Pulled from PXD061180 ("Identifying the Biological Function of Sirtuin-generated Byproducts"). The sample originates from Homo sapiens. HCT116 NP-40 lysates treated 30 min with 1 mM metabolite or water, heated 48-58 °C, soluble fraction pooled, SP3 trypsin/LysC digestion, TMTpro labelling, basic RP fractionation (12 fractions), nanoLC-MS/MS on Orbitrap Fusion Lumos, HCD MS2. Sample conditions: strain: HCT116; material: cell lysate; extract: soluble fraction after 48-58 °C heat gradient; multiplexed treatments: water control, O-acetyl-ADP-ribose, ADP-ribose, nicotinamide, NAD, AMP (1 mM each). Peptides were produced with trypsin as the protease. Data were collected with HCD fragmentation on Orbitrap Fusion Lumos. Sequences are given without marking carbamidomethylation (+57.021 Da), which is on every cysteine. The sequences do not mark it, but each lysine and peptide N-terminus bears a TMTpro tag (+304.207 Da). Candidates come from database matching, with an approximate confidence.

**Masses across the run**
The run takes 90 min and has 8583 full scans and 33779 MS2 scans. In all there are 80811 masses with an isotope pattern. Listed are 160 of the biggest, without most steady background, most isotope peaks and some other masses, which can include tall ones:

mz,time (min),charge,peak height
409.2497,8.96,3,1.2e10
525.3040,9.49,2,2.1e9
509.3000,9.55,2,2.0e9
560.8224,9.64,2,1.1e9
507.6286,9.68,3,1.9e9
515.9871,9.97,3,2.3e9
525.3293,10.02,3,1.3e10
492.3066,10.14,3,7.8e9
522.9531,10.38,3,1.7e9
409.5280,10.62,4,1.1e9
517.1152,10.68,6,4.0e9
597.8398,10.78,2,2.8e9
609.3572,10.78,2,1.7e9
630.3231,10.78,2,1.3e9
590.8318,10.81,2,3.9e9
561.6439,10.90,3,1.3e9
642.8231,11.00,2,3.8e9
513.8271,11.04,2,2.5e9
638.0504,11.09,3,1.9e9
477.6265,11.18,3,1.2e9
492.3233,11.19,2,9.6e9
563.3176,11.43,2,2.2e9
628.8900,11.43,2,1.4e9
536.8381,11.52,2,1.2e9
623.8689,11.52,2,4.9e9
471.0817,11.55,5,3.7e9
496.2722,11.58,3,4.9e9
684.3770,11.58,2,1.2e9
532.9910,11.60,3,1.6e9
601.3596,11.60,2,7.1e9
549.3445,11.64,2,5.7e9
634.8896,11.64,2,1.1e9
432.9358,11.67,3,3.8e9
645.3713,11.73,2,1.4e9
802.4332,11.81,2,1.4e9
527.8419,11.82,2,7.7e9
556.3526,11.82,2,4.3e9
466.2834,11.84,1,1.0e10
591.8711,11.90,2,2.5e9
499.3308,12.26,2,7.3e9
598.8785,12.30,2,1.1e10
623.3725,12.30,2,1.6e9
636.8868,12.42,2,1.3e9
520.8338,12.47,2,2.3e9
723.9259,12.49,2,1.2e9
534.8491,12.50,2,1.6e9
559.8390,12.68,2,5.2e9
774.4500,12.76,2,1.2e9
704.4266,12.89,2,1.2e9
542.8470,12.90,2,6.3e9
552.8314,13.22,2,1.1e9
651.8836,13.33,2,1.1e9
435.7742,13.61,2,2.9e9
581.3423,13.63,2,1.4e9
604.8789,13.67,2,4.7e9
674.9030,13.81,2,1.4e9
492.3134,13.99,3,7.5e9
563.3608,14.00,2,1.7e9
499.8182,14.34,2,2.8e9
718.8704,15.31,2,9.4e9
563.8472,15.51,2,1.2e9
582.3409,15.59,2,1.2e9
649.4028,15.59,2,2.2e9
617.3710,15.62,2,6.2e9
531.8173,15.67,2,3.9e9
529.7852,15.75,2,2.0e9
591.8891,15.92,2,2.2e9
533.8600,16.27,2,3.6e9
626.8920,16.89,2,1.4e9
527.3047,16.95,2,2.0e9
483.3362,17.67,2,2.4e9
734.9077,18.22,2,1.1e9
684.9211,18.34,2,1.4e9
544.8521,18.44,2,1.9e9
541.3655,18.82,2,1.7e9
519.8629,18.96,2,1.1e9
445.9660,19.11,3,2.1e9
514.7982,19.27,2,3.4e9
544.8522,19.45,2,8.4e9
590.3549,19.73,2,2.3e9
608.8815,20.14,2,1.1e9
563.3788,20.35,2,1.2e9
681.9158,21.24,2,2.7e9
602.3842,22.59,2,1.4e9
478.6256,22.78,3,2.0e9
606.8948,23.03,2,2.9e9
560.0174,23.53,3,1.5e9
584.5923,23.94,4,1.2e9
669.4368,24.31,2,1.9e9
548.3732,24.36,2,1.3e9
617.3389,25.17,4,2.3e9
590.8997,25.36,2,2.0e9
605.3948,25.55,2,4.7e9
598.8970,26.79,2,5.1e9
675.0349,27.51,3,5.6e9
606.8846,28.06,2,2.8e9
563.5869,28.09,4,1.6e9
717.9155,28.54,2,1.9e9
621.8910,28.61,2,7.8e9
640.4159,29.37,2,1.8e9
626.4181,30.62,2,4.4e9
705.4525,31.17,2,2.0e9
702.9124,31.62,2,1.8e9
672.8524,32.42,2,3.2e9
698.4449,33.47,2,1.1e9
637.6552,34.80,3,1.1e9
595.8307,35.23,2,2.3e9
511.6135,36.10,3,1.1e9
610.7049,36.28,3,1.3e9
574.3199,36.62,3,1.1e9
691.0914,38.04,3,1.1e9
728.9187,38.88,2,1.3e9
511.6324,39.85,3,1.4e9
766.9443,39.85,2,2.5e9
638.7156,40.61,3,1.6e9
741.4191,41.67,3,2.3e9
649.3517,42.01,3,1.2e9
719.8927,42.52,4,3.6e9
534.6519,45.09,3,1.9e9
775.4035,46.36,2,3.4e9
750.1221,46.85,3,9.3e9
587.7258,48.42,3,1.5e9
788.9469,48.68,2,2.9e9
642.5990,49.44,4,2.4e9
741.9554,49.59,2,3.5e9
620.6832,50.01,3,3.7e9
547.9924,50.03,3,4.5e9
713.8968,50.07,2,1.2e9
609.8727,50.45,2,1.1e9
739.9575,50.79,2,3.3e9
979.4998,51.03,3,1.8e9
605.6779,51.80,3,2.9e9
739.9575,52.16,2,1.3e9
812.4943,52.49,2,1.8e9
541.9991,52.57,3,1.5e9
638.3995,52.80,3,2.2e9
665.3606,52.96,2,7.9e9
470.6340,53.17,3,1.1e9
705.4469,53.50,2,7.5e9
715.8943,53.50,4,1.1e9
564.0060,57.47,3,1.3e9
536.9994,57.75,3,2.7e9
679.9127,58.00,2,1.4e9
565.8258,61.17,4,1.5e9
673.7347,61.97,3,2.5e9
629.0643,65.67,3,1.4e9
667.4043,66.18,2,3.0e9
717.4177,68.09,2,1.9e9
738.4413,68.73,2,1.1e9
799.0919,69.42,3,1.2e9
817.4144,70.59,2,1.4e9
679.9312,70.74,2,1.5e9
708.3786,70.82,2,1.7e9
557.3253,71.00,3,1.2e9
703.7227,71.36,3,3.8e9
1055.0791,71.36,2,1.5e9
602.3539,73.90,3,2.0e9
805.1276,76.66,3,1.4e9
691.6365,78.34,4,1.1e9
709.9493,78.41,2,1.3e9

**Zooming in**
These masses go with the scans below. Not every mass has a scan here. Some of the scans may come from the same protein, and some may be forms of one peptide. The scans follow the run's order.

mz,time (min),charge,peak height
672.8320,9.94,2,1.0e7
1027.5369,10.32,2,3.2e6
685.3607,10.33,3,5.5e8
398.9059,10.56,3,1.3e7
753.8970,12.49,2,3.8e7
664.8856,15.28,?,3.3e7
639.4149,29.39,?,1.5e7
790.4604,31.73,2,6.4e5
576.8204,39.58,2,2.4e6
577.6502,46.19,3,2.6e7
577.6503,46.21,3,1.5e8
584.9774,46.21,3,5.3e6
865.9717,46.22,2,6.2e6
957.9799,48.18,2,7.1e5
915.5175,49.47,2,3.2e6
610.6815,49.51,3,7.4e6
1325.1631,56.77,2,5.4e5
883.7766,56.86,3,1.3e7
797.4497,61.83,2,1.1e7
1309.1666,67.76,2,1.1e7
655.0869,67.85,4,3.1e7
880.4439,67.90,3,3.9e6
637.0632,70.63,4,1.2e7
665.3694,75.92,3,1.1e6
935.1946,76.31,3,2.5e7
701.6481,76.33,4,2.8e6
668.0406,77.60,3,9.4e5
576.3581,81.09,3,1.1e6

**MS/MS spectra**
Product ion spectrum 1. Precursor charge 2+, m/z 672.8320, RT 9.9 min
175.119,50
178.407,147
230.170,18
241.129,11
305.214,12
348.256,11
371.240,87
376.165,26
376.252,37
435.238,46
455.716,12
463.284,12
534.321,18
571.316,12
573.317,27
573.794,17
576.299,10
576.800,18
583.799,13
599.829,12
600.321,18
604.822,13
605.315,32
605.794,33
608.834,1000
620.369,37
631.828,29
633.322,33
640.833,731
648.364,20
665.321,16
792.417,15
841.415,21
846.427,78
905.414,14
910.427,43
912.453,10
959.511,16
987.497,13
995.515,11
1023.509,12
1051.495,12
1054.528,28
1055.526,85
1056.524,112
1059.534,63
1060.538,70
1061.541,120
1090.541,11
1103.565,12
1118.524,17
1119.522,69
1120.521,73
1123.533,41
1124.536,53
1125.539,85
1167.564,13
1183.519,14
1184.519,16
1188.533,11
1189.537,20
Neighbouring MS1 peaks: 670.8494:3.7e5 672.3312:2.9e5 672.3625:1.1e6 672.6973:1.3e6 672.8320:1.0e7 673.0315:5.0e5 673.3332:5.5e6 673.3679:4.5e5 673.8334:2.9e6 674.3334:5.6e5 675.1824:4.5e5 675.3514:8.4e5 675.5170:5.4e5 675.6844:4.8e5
Candidates:
1) ASANM[Oxidation]DLM[Oxidation]R, 0.90
From: Cytosol aminopeptidase (LAP3, P28838)
Ion assignments:
mz,ion
640.833,parent-CH4SO^2
371.240,y3-CH4SO
846.427,b6-CH4SO
175.119,y1
435.238,y3
910.427,b6
620.369,a4
376.252,b1
648.364,b4
534.321,b3
959.511,b7-CH4SO
905.414,y8-CH4SO
305.214,whole tag
463.284,b2
1023.509,b7
995.515,a7
348.256,a1

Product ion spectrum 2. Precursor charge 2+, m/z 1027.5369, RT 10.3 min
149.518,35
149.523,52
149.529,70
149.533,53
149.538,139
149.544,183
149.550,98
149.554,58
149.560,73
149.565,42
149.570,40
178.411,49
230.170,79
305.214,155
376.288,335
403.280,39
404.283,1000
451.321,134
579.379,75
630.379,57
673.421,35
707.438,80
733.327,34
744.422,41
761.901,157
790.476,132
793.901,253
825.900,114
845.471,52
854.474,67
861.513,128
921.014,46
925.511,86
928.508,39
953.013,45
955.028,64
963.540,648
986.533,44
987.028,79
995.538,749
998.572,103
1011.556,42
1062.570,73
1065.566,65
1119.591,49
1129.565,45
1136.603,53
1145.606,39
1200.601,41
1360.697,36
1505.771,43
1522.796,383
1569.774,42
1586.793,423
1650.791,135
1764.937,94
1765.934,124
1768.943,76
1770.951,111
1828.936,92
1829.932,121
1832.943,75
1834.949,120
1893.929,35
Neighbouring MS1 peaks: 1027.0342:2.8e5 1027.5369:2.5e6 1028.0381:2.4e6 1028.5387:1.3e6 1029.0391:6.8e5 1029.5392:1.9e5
Candidates:
1) VPENTM[Oxidation]HAM[Oxidation]QQK, 0.99
From: Alpha-actinin-1 (ACTN1, P12814)
Ion assignments:
mz,ion
404.283,b1
995.538,parent-CH4SO^2
1586.793,y11-CH4SO
376.288,a1
793.901,y11-CH4SO^2
305.214,whole tag
1650.791,y11
451.321,y1
790.476,y4-CH4SO
861.513,y5-CH4SO
825.900,y11^2
998.572,y6-CH4SO
925.511,y5
707.438,y3
579.379,y2
1062.570,y6
854.474,y4
1065.566,b7-CH4SO
630.379,b3
1136.603,b8-CH4SO
845.471,b5
1129.565,b7
1200.601,b8
744.422,b4
928.508,b6-CH4SO
1145.606,y7-CH4SO
1360.697,y9-CH4SO

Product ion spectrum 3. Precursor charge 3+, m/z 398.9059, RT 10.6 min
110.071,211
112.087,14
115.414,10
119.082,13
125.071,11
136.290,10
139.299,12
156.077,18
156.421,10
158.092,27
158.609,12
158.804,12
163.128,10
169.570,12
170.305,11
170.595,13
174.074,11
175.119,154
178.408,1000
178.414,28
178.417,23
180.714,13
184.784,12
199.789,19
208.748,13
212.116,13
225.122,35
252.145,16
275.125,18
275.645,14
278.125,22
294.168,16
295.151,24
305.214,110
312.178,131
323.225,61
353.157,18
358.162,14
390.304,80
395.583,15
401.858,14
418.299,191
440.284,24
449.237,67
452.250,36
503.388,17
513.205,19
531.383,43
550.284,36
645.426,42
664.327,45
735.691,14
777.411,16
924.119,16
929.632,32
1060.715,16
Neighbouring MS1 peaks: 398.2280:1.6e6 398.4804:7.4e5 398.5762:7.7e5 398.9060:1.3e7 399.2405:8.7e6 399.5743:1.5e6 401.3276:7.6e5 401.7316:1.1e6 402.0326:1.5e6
Candidates:
1) LLNTHHR, 0.99
From: Stromal cell-derived factor 2-like protein 1 (SDF2L1, Q9HCN8)
Ion assignments:
mz,ion
110.071,imm(H)
418.299,b1
175.119,y1
312.178,y2
305.214,whole tag
390.304,a1
449.237,y3
664.327,y5
531.383,b2
645.426,b3
550.284,y4
225.122,y3^2
158.092,y1-NH3
295.151,y2-NH3
353.157,internal-NTH
503.388,a2
777.411,y6
294.168,y2-H2O
275.645,y4^2
112.087,imm(R-NH3)

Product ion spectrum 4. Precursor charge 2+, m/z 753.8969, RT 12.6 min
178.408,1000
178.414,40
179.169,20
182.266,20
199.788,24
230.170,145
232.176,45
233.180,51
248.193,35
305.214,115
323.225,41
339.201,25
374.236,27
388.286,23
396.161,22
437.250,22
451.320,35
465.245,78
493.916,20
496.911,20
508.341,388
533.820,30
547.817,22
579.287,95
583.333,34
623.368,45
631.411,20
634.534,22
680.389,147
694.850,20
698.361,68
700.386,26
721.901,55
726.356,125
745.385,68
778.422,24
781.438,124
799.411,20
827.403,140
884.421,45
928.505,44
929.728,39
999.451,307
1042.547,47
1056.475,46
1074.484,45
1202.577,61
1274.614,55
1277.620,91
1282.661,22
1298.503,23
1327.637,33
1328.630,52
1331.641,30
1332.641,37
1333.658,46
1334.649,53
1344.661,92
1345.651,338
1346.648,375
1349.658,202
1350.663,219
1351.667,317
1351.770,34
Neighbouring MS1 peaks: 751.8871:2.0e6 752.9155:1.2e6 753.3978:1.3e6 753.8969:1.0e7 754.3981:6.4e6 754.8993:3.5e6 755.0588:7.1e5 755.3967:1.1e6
Candidates:
1) CNFTGDGK, 0.99
From: Arpin (ARPIN, Q7Z6K5)
Ion assignments:
mz,ion
508.341,y2
999.451,b6
680.389,y4
827.403,b4
726.356,b3
781.438,y5
305.214,whole tag
579.287,b2
465.245,b1
745.385,parent-NH3^2
698.361,a3
1042.547,y7
1056.475,b7
884.421,b5
623.368,y3
928.505,y6
451.320,y1
437.250,a1
799.411,a4

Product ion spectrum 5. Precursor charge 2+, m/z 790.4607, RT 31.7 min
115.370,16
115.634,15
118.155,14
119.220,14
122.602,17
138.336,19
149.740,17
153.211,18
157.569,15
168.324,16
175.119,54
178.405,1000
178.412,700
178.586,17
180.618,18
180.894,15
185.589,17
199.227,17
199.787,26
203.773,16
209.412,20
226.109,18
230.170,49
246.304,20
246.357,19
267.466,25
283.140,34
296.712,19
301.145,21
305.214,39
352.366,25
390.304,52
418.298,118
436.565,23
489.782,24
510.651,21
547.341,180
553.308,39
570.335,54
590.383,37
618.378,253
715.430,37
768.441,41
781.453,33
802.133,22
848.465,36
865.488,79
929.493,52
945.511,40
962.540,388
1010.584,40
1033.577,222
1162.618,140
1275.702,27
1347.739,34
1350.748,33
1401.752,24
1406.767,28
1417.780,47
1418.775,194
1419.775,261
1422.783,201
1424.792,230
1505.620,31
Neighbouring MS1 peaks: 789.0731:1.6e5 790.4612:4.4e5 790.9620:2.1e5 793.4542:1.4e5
Candidates:
1) LEAPPPTPGQLR, 0.99
From: Transmembrane protein 65 (TMEM65, Q6PI78)
Ion assignments:
mz,ion
962.540,y9
618.378,b3
1033.577,y10
547.341,b2
1162.618,y11
418.298,b1
865.488,y8
175.119,y1
570.335,y5
390.304,a1
768.441,y7
945.511,y9-NH3
1010.584,b7
305.214,whole tag
553.308,y5-NH3
590.383,a3
715.430,b4
848.465,y8-NH3
283.140,internal-PGQ
781.453,parent-H2O^2

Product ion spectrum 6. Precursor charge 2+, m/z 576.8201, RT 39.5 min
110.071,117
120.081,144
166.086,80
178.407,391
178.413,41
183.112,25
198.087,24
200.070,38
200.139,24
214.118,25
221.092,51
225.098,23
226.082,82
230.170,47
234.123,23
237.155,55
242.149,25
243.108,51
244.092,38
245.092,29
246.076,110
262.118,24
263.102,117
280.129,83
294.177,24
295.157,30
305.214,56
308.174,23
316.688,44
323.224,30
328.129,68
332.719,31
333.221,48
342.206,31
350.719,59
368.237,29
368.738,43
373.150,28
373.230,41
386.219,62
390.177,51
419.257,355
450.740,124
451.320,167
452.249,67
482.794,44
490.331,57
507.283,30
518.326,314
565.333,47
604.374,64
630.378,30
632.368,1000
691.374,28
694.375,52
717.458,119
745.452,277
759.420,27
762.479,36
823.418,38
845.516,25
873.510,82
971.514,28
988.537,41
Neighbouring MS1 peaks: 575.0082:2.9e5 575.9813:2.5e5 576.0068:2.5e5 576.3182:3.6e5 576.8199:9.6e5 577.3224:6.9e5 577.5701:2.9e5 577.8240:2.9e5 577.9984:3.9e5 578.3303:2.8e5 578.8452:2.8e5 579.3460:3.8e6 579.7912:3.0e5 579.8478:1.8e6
Candidates:
1) NVNIQNF, 0.99
From: Alpha-actinin-1 (ACTN1, P12814) (or a close relative)
Ion assignments:
mz,ion
632.368,b3
419.257,b1
518.326,b2
745.452,b4
120.081,imm(F)
717.458,a4
263.102,y2-NH3
280.129,y2
873.510,b5
166.086,y1
604.374,a3
490.331,a2
305.214,whole tag
390.177,y3-H2O
243.108,internal-QN
242.149,internal-IQ
845.516,a5
214.118,internal-VN
262.118,y2-H2O

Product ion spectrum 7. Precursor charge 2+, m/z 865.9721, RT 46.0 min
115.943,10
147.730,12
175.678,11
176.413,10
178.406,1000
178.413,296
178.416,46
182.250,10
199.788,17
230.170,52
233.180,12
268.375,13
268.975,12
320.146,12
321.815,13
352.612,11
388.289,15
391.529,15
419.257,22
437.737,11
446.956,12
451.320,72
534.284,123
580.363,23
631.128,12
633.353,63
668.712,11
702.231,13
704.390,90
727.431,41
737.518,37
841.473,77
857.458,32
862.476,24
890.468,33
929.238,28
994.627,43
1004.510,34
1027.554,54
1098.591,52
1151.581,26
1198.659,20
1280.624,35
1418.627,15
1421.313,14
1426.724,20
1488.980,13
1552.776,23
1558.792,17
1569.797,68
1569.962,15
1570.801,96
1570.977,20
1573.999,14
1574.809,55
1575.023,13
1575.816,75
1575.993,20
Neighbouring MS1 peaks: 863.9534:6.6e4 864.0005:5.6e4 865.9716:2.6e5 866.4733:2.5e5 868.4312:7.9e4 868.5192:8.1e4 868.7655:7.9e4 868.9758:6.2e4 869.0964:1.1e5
Candidates:
1) NDVAWNFEK, 0.99
From: Glutathione peroxidase 1 (GPX1, P07203)
Ion assignments:
mz,ion
534.284,b2
704.390,b4
841.473,y4
451.320,y1
633.353,b3
1027.554,y5
1098.591,y6
727.431,y3
1280.624,b8
1004.510,b6
890.468,b5
857.458,parent-NH3^2
1151.581,b7
862.476,a5
580.363,y2
419.257,b1

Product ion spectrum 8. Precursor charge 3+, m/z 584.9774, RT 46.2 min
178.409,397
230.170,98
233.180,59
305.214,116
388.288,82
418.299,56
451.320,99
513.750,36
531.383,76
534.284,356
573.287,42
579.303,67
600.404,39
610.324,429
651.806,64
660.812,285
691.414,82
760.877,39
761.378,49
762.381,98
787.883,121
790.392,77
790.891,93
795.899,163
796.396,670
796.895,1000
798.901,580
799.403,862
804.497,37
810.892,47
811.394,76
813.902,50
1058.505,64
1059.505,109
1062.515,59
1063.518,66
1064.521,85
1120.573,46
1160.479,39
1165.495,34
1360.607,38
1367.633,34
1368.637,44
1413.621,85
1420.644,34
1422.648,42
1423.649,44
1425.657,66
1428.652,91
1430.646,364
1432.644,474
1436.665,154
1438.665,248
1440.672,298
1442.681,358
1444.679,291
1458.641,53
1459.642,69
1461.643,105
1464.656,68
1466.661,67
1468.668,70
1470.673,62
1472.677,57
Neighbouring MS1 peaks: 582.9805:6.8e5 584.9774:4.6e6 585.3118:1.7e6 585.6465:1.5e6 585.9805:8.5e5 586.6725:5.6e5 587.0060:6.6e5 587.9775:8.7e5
Candidates: none found

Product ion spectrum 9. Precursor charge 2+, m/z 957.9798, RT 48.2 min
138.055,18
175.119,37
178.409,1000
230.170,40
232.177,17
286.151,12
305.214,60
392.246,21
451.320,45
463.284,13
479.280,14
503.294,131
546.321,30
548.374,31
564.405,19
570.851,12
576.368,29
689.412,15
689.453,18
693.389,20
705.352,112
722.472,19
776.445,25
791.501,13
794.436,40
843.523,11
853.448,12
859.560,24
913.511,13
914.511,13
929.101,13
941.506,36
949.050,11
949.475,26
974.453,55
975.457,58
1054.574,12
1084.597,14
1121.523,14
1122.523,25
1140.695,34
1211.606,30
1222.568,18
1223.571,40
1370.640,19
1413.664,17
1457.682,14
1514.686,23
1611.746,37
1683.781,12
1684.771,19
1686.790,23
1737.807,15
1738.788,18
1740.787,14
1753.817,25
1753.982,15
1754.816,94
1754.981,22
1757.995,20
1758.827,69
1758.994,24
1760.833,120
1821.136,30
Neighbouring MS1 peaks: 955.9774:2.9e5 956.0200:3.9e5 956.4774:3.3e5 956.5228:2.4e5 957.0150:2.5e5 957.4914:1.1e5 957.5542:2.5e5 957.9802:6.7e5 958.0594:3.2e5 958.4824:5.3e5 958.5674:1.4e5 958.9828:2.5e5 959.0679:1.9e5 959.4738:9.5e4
Candidates: no peptide assigned

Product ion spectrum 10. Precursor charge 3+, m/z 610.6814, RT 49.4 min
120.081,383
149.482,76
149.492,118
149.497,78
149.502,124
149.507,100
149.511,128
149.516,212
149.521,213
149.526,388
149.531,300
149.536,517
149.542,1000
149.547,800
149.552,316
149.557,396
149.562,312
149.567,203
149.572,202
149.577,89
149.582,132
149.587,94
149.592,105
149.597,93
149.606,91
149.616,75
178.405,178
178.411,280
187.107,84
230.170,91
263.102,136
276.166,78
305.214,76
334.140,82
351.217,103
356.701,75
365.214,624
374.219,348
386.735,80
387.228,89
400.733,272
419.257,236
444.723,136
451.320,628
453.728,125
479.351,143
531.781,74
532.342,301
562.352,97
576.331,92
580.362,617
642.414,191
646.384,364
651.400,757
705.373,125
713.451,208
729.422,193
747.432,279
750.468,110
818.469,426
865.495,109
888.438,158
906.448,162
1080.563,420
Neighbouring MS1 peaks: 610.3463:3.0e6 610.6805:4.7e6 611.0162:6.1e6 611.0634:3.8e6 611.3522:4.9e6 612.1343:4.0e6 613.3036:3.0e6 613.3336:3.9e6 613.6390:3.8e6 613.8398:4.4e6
Candidates:
1) NLNTAFDVAEK, 0.99
From: Alpha-actinin-1 (ACTN1, P12814)
Ion assignments:
mz,ion
651.400,y3
451.320,y1
580.362,y2
818.469,b5
1080.563,b7
120.081,imm(F)
646.384,b3
532.342,b2
747.432,b4
419.257,b1
729.422,b4-H2O
750.468,y4
865.495,y5
562.352,y2-H2O
334.140,internal-AFD
305.214,whole tag

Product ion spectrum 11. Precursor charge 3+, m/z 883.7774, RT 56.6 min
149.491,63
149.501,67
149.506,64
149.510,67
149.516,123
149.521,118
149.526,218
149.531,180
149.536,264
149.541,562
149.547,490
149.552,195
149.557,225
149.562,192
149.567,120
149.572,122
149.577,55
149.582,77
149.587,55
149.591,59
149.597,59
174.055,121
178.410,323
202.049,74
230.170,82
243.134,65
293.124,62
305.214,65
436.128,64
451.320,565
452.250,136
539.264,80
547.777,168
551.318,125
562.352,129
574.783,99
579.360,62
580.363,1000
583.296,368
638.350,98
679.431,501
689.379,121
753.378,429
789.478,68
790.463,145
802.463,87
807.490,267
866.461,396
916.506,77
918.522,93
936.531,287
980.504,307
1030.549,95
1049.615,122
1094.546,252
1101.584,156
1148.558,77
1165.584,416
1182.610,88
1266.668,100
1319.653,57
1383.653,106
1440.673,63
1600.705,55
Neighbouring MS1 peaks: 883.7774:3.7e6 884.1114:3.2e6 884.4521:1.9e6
Candidates:
1) M[Oxidation]VSDINNAW[Dioxidation]GCLEQVEK, 0.90
From: Alpha-actinin-1 (ACTN1, P12814)
Ion assignments:
mz,ion
580.363,y2
451.320,y1
679.431,y3
753.378,b4
1165.584,b8
866.461,b5
980.504,b6
936.531,y5
807.490,y4
1094.546,b7
1101.584,b8-CH4SO
790.463,y4-NH3
452.250,b1
562.352,y2-H2O
551.318,b2
1049.615,y6
689.379,b4-CH4SO
1383.653,b9
1266.668,y8
638.350,b3
1030.549,b7-CH4SO
918.522,y5-H2O
802.463,b5-CH4SO
1148.558,b8-NH3
916.506,b6-CH4SO
789.478,y4-H2O
305.214,whole tag
243.134,internal-LE
436.128,internal-W[Dioxidation]GC
1440.673,b10
1319.653,b9-CH4SO
1600.705,b11

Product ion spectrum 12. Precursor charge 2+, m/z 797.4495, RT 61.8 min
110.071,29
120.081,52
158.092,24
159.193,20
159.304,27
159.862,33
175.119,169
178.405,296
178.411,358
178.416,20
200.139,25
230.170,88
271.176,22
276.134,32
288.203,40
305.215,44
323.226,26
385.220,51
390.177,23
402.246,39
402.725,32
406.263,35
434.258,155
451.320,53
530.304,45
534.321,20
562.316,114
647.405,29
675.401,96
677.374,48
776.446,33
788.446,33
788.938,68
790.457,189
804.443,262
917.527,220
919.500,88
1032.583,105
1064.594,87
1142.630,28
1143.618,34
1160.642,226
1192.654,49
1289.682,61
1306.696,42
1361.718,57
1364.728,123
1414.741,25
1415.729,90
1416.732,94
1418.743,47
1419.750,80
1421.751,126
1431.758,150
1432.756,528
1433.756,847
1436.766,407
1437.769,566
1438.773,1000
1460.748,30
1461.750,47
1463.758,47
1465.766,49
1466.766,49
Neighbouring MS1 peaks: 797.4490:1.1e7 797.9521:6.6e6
Candidates:
1) EQLELFQNIR, 0.99
From: GTP-binding protein 4 (GTPBP4, Q9BZE4)
Ion assignments:
mz,ion
804.443,b4
1160.642,y9
917.527,b5
790.457,y6
175.119,y1
434.258,b1
562.316,b2
1032.583,y8
675.401,b3
919.500,y7
1064.594,b6
788.938,parent-NH3^2
120.081,imm(F)
385.220,y3-NH3
1192.654,b7
677.374,y5
530.304,y4
305.215,whole tag
1306.696,b8
288.203,y2
402.246,y3
406.263,a1
1143.618,y9-NH3
788.446,parent-H2O^2
776.446,a4
647.405,a3
1142.630,y9-H2O
158.092,y1-NH3
390.177,internal-FQN
271.176,y2-NH3
534.321,a2

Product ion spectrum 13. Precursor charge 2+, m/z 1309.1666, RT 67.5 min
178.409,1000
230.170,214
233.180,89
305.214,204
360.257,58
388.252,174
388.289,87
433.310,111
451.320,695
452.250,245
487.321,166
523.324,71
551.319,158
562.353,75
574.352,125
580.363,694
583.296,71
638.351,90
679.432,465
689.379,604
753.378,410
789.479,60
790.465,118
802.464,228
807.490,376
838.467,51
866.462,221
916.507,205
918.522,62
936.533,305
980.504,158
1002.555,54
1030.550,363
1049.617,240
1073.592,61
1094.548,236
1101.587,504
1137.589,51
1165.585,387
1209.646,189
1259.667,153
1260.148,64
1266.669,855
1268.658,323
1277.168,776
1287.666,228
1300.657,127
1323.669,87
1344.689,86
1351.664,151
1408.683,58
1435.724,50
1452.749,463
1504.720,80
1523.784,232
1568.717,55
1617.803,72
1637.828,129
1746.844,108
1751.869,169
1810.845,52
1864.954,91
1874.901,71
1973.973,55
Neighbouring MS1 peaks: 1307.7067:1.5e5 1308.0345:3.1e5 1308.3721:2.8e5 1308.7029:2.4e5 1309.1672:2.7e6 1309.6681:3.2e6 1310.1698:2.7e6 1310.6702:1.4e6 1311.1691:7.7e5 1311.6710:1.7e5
Against scan 11, this peptide measures about 31.99 Da lighter. Recurring here: that scan's b8, y1, y2, y3, y4, y5, y6 and y8. Moved by the same mass: that scan's b9 to 1351.664, b10 to 1408.683, b11 to 1568.717.
Candidates:
1) M[Oxidation]VSDINNAWGCLEQVEK, 0.99
From: Alpha-actinin-1 (ACTN1, P12814)
Ion assignments:
mz,ion
1266.669,y8
1277.168,parent-CH4SO^2
451.320,y1
580.363,y2
689.379,b4-CH4SO
1101.587,b8-CH4SO
679.432,y3
1452.749,y9
753.378,b4
1165.585,b8
807.490,y4
1030.550,b7-CH4SO
936.533,y5
452.250,b1
1049.617,y6
1094.548,b7
1523.784,y10
1287.666,b9-CH4SO
802.464,b5-CH4SO
866.462,b5
916.507,b6-CH4SO
305.214,whole tag
1209.646,y7
1751.869,y12
487.321,b2-CH4SO
551.319,b2
980.504,b6
1351.664,b9
1637.828,y11
1300.657,parent-NH3^2
574.352,b3-CH4SO
790.465,y4-NH3
433.310,y1-H2O
1746.844,b13-CH4SO
1864.954,y13
638.351,b3
1323.669,a9
1344.689,b10-CH4SO
1504.720,b11-CH4SO
562.353,y2-H2O
1617.803,b12-CH4SO
523.324,a2
1874.901,b14-CH4SO
918.522,y5-H2O
789.479,y4-H2O
1408.683,b10
1568.717,b11
1973.973,b15-CH4SO
1810.845,b13
1137.589,a8
838.467,a5
1435.724,y9-NH3

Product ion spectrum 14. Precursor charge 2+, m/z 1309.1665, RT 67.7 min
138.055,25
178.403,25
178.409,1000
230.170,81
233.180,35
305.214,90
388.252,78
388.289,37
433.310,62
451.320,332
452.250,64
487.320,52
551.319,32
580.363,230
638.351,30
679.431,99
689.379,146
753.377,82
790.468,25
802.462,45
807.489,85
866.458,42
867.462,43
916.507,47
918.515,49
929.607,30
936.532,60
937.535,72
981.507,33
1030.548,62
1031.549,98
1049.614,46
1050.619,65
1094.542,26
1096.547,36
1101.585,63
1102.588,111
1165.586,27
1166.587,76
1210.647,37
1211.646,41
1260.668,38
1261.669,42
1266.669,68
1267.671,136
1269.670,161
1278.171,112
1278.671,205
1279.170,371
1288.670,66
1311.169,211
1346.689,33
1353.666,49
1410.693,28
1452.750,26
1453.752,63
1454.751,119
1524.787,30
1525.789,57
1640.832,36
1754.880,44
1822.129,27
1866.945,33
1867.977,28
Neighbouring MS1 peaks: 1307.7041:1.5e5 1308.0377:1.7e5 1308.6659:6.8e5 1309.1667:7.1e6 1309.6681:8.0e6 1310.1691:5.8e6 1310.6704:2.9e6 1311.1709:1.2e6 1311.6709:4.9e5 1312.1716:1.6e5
The same precursor as scan 13 and at about the same time. Recurring here: that scan's y1, y2, y3, y4, y5, y6, y8 and y9.
Candidates:
1) M[Oxidation]VSDINNAWGCLEQVEK, 0.99
From: Alpha-actinin-1 (ACTN1, P12814)
Ion assignments:
mz,ion
451.320,y1
580.363,y2
689.379,b4-CH4SO
679.431,y3
305.214,whole tag
807.489,y4
753.377,b4
1266.669,y8
452.250,b1
1101.585,b8-CH4SO
1030.548,b7-CH4SO
433.310,y1-H2O
936.532,y5
487.320,b2-CH4SO
918.515,y5-H2O
916.507,b6-CH4SO
1049.614,y6
802.462,b5-CH4SO
867.462,b5 iso1
866.458,b5
551.319,b2
638.351,b3
1165.586,b8
1094.542,b7
1452.750,y9
790.468,y4-NH3

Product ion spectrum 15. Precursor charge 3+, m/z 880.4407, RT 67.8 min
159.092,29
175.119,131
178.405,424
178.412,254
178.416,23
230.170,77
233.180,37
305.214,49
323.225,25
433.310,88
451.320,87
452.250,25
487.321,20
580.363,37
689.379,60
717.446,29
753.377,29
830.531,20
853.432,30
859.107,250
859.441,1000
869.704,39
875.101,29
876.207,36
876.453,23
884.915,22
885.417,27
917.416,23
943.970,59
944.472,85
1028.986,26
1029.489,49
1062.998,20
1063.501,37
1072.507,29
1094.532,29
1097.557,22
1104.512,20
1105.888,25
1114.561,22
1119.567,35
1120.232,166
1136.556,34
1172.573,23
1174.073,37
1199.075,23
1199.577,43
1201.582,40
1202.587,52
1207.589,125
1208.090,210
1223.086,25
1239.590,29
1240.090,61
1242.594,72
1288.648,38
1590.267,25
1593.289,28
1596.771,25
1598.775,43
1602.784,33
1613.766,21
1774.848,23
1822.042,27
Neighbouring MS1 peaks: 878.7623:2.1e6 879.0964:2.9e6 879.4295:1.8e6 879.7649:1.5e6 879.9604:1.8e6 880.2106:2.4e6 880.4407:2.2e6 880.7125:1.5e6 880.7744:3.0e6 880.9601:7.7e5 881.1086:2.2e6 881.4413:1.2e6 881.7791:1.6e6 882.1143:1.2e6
Candidates:
1) M[Oxidation]VSDINNAWGCLEQVEK plus a sodium ion in place of a proton (+21.982 Da), site not determined, 0.40
2) another sequence or form, 0.60
From: Alpha-actinin-1 (ACTN1, P12814), if the peptide is right
Ion assignments:
mz,ion
859.107,parent-CH4SO^3
433.310,y1-H2O
451.320,y1
944.472,y13^2 iso1
689.379,b4-CH4SO
943.970,y13^2
305.214,whole tag
1288.648,y8
580.363,y2
753.377,b4
159.092,imm(W)
452.250,b1
487.321,b2-CH4SO

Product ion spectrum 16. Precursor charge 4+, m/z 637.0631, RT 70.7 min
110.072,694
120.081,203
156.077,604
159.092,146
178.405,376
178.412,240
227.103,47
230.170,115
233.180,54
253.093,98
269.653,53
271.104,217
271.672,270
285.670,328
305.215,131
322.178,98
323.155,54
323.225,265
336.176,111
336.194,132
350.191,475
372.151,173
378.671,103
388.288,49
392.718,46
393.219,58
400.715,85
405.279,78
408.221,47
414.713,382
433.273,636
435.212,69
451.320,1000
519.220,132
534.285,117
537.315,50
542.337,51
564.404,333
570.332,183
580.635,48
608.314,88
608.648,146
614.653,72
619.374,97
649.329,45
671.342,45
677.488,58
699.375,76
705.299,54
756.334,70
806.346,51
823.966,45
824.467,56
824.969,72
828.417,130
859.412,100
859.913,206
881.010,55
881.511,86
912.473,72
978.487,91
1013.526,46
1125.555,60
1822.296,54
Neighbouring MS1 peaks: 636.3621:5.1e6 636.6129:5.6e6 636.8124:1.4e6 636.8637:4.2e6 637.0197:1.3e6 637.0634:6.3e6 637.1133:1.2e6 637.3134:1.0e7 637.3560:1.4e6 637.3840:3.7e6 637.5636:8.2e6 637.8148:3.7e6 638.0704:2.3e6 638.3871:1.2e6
Candidates: unidentified

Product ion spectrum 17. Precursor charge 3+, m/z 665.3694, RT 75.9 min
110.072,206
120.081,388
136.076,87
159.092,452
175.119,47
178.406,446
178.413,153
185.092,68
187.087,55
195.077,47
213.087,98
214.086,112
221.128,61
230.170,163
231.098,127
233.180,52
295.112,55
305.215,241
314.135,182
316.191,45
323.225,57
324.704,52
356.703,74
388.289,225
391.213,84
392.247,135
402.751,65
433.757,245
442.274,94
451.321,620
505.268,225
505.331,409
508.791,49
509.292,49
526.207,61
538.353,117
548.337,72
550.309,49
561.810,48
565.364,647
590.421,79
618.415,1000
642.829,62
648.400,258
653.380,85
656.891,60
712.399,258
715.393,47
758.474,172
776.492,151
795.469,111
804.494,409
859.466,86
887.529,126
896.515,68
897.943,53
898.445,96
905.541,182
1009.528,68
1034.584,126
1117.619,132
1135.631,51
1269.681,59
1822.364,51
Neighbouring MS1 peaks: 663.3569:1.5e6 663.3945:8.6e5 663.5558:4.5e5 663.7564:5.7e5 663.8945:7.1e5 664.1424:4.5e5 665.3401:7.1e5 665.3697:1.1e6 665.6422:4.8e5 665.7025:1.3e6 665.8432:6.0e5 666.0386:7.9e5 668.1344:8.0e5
Candidates:
1) SLLWTETFM[Oxidation]NK, 0.99
From: Integrin alpha-V (ITGAV, P06756)
Ion assignments:
mz,ion
618.415,b3
565.364,y2
451.321,y1
159.092,imm(W)
505.331,b2
804.494,b4
120.081,imm(F)
648.400,y3-CH4SO
712.399,y3
305.215,whole tag
905.541,b5
392.247,b1
1117.619,b7-H2O
231.098,internal-TE
887.529,b5-H2O
1034.584,b6
795.469,y4-CH4SO
213.087,internal-TE-H2O
859.466,y4
590.421,a3
356.703,y3^2
548.337,y2-NH3
896.515,y5-CH4SO
295.112,internal-FM[Oxidation]
324.704,y3-CH4SO^2
1135.631,b7

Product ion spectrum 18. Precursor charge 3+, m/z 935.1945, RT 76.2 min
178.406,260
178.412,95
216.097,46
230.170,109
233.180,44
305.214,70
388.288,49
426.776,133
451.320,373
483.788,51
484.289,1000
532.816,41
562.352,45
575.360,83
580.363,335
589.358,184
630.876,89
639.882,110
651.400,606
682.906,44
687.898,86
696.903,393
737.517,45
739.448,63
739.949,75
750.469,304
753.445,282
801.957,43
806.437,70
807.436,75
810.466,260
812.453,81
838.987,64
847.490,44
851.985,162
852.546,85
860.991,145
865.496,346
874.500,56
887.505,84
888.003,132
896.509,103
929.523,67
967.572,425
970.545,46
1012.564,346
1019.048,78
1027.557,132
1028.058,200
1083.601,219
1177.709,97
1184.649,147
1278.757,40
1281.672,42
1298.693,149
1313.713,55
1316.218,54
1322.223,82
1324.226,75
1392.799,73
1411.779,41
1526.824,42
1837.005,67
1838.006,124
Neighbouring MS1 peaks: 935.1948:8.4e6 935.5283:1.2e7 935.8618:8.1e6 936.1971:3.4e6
Relative to scan 10, this peptide measures about 973.54 Da heavier. The peaks in common include scan 10's y1, y2, y3, y4 and y5. Moved by the same mass: that scan's b1 to 1392.799 (b7 here).
Candidates:
1) KDDPLTNLNTAFDVAEK, 0.99
From: Alpha-actinin-1 (ACTN1, P12814)
Ion assignments:
mz,ion
484.289,b3^2
651.400,y3
967.572,b3
696.903,b7^2
451.320,y1
1012.564,y6
865.496,y5
580.363,y2
750.469,y4
753.445,b8^2
810.466,b9^2
1083.601,y7
1028.058,b13^2 iso1
589.358,b5^2
851.985,b10-H2O^2
1298.693,y9
1184.649,y8
860.991,b10^2
426.776,b2^2
1027.557,b13^2
888.003,b11-NH3^2
1838.006,y14 iso1
639.882,b6^2
896.509,b11^2
1177.709,b5
630.876,b6-H2O^2
687.898,b7-H2O^2
852.546,b2
887.505,b11-H2O^2
1019.048,b13-NH3^2
1392.799,b7
305.214,whole tag
929.523,parent-NH3^3
1837.005,y14
216.097,internal-TN
562.352,y2-H2O
737.517,b1
847.490,y5-H2O
801.957,b9-NH3^2
1281.672,y9-NH3
532.816,b4^2
1411.779,y10
1278.757,b6

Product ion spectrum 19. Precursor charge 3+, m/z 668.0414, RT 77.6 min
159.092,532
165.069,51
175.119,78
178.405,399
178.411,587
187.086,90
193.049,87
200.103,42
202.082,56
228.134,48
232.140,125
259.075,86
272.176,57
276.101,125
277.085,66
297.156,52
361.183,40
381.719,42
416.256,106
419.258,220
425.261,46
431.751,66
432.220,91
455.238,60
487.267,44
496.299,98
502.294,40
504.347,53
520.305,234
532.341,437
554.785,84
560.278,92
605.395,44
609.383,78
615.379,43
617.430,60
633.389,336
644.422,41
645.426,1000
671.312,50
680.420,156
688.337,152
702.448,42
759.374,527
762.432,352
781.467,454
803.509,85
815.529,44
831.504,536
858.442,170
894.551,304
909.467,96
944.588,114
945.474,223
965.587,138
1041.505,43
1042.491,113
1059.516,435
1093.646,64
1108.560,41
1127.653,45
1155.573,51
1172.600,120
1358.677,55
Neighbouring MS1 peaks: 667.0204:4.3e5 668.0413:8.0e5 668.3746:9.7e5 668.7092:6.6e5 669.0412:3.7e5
Candidates:
1) NTIEM[Oxidation]QAITALAHLR, 0.99
From: GTP-binding protein 4 (GTPBP4, Q9BZE4)
Ion assignments:
mz,ion
781.467,y7
762.432,b4
633.389,b3
894.551,y8
520.305,b2
419.258,b1
680.420,y6
965.587,y9
496.299,y4
909.467,b5
609.383,y5
175.119,y1
1093.646,y10
425.261,y3
605.395,a3
615.379,b3-H2O
1108.560,b7
502.294,b2-H2O
Apparently also in the isolation window: NLLWINSVAQQAEGR (3+, m/z 668.37): y2 232.140, y3 361.183, y4 432.220, b2 532.341, y5 560.278, b3 645.426, y6 688.337, y7 759.374, b4 831.504, y8 858.442, b5 944.588, y9 945.474, y10 1059.516, y11 1172.600, y12 1358.677

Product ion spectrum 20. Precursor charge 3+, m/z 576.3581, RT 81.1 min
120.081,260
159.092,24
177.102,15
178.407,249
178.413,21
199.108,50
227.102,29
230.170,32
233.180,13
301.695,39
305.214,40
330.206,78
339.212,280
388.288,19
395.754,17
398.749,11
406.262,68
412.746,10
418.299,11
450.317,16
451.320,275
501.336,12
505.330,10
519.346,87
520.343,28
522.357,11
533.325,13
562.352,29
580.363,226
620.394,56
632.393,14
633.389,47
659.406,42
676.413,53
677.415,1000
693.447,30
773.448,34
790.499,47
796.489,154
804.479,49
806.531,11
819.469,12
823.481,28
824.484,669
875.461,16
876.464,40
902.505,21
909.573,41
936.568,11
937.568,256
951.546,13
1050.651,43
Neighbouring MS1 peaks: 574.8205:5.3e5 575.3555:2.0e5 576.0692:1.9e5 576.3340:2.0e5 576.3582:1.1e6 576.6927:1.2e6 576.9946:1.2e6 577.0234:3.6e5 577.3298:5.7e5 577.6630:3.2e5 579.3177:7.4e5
Candidates:
1) TITGFILPEK, 0.99
From: Ribonuclease P protein subunit p40 (RPP40, O75818)
Ion assignments:
mz,ion
677.415,b4
824.484,b5
339.212,y3^2
451.320,y1
120.081,imm(F)
937.568,b6
580.363,y2
796.489,a5
519.346,b2
330.206,y3-H2O^2
406.262,b1
620.394,b3
199.108,internal-PE-CO
790.499,y4
1050.651,b7
659.406,b4-H2O
909.573,a6
305.214,whole tag
227.102,internal-PE
562.352,y2-H2O
395.754,y4^2
501.336,b2-H2O

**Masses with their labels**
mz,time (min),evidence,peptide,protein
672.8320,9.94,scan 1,ASANM[Oxidation]DLM[Oxidation]R,LAP3
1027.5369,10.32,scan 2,VPENTM[Oxidation]HAM[Oxidation]QQK,ACTN1
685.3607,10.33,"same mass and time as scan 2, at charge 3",VPENTM[Oxidation]HAM[Oxidation]QQK,ACTN1
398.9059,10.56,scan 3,LLNTHHR,SDF2L1
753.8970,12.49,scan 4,CNFTGDGK,ARPIN
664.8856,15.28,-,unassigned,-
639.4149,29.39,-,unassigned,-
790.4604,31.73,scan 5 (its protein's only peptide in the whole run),LEAPPPTPGQLR,TMEM65 (rests on one peptide)
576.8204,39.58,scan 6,NVNIQNF,ACTN1 (or a close relative)
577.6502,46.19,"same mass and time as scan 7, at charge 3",NDVAWNFEK,GPX1
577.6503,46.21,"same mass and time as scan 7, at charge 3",NDVAWNFEK,GPX1
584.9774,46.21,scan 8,unassigned,-
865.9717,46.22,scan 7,NDVAWNFEK,GPX1
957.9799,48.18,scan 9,unassigned,-
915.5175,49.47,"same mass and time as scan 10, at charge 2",NLNTAFDVAEK,ACTN1
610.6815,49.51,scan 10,NLNTAFDVAEK,ACTN1
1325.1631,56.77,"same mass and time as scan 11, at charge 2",M[Oxidation]VSDINNAW[Dioxidation]GCLEQVEK,ACTN1
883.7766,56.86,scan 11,M[Oxidation]VSDINNAW[Dioxidation]GCLEQVEK,ACTN1
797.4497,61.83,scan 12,EQLELFQNIR,GTPBP4
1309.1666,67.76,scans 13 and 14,M[Oxidation]VSDINNAWGCLEQVEK,ACTN1
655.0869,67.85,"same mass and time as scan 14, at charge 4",M[Oxidation]VSDINNAWGCLEQVEK,ACTN1
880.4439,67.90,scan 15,"M[Oxidation]VSDINNAWGCLEQVEK and a sodium ion in place of a proton (+21.982 Da), position not fixed by the fragments (only a guess)","ACTN1, if the peptide is right"
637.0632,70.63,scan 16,unassigned,-
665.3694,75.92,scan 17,SLLWTETFM[Oxidation]NK,ITGAV
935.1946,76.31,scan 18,KDDPLTNLNTAFDVAEK,ACTN1
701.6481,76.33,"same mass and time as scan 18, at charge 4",KDDPLTNLNTAFDVAEK,ACTN1
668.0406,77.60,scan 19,NTIEM[Oxidation]QAITALAHLR,GTPBP4
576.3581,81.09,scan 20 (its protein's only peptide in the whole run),TITGFILPEK,RPP40 (rests on one peptide)

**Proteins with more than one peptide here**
- Scans 2, 6, 10, 11, 13, 14 and 18: 5 peptides of Alpha-actinin-1 (ACTN1, P12814). These scans cover residues 163-169, 198-214, 301-312 and 360-376 of its 892 residues. 1 of the peptides could also come from a close relative. Scan 15 may belong here too.
- Scans 12 and 19: 2 peptides of GTP-binding protein 4 (GTPBP4, Q9BZE4). These scans cover residues 234-248 and 267-276 of its 634 residues.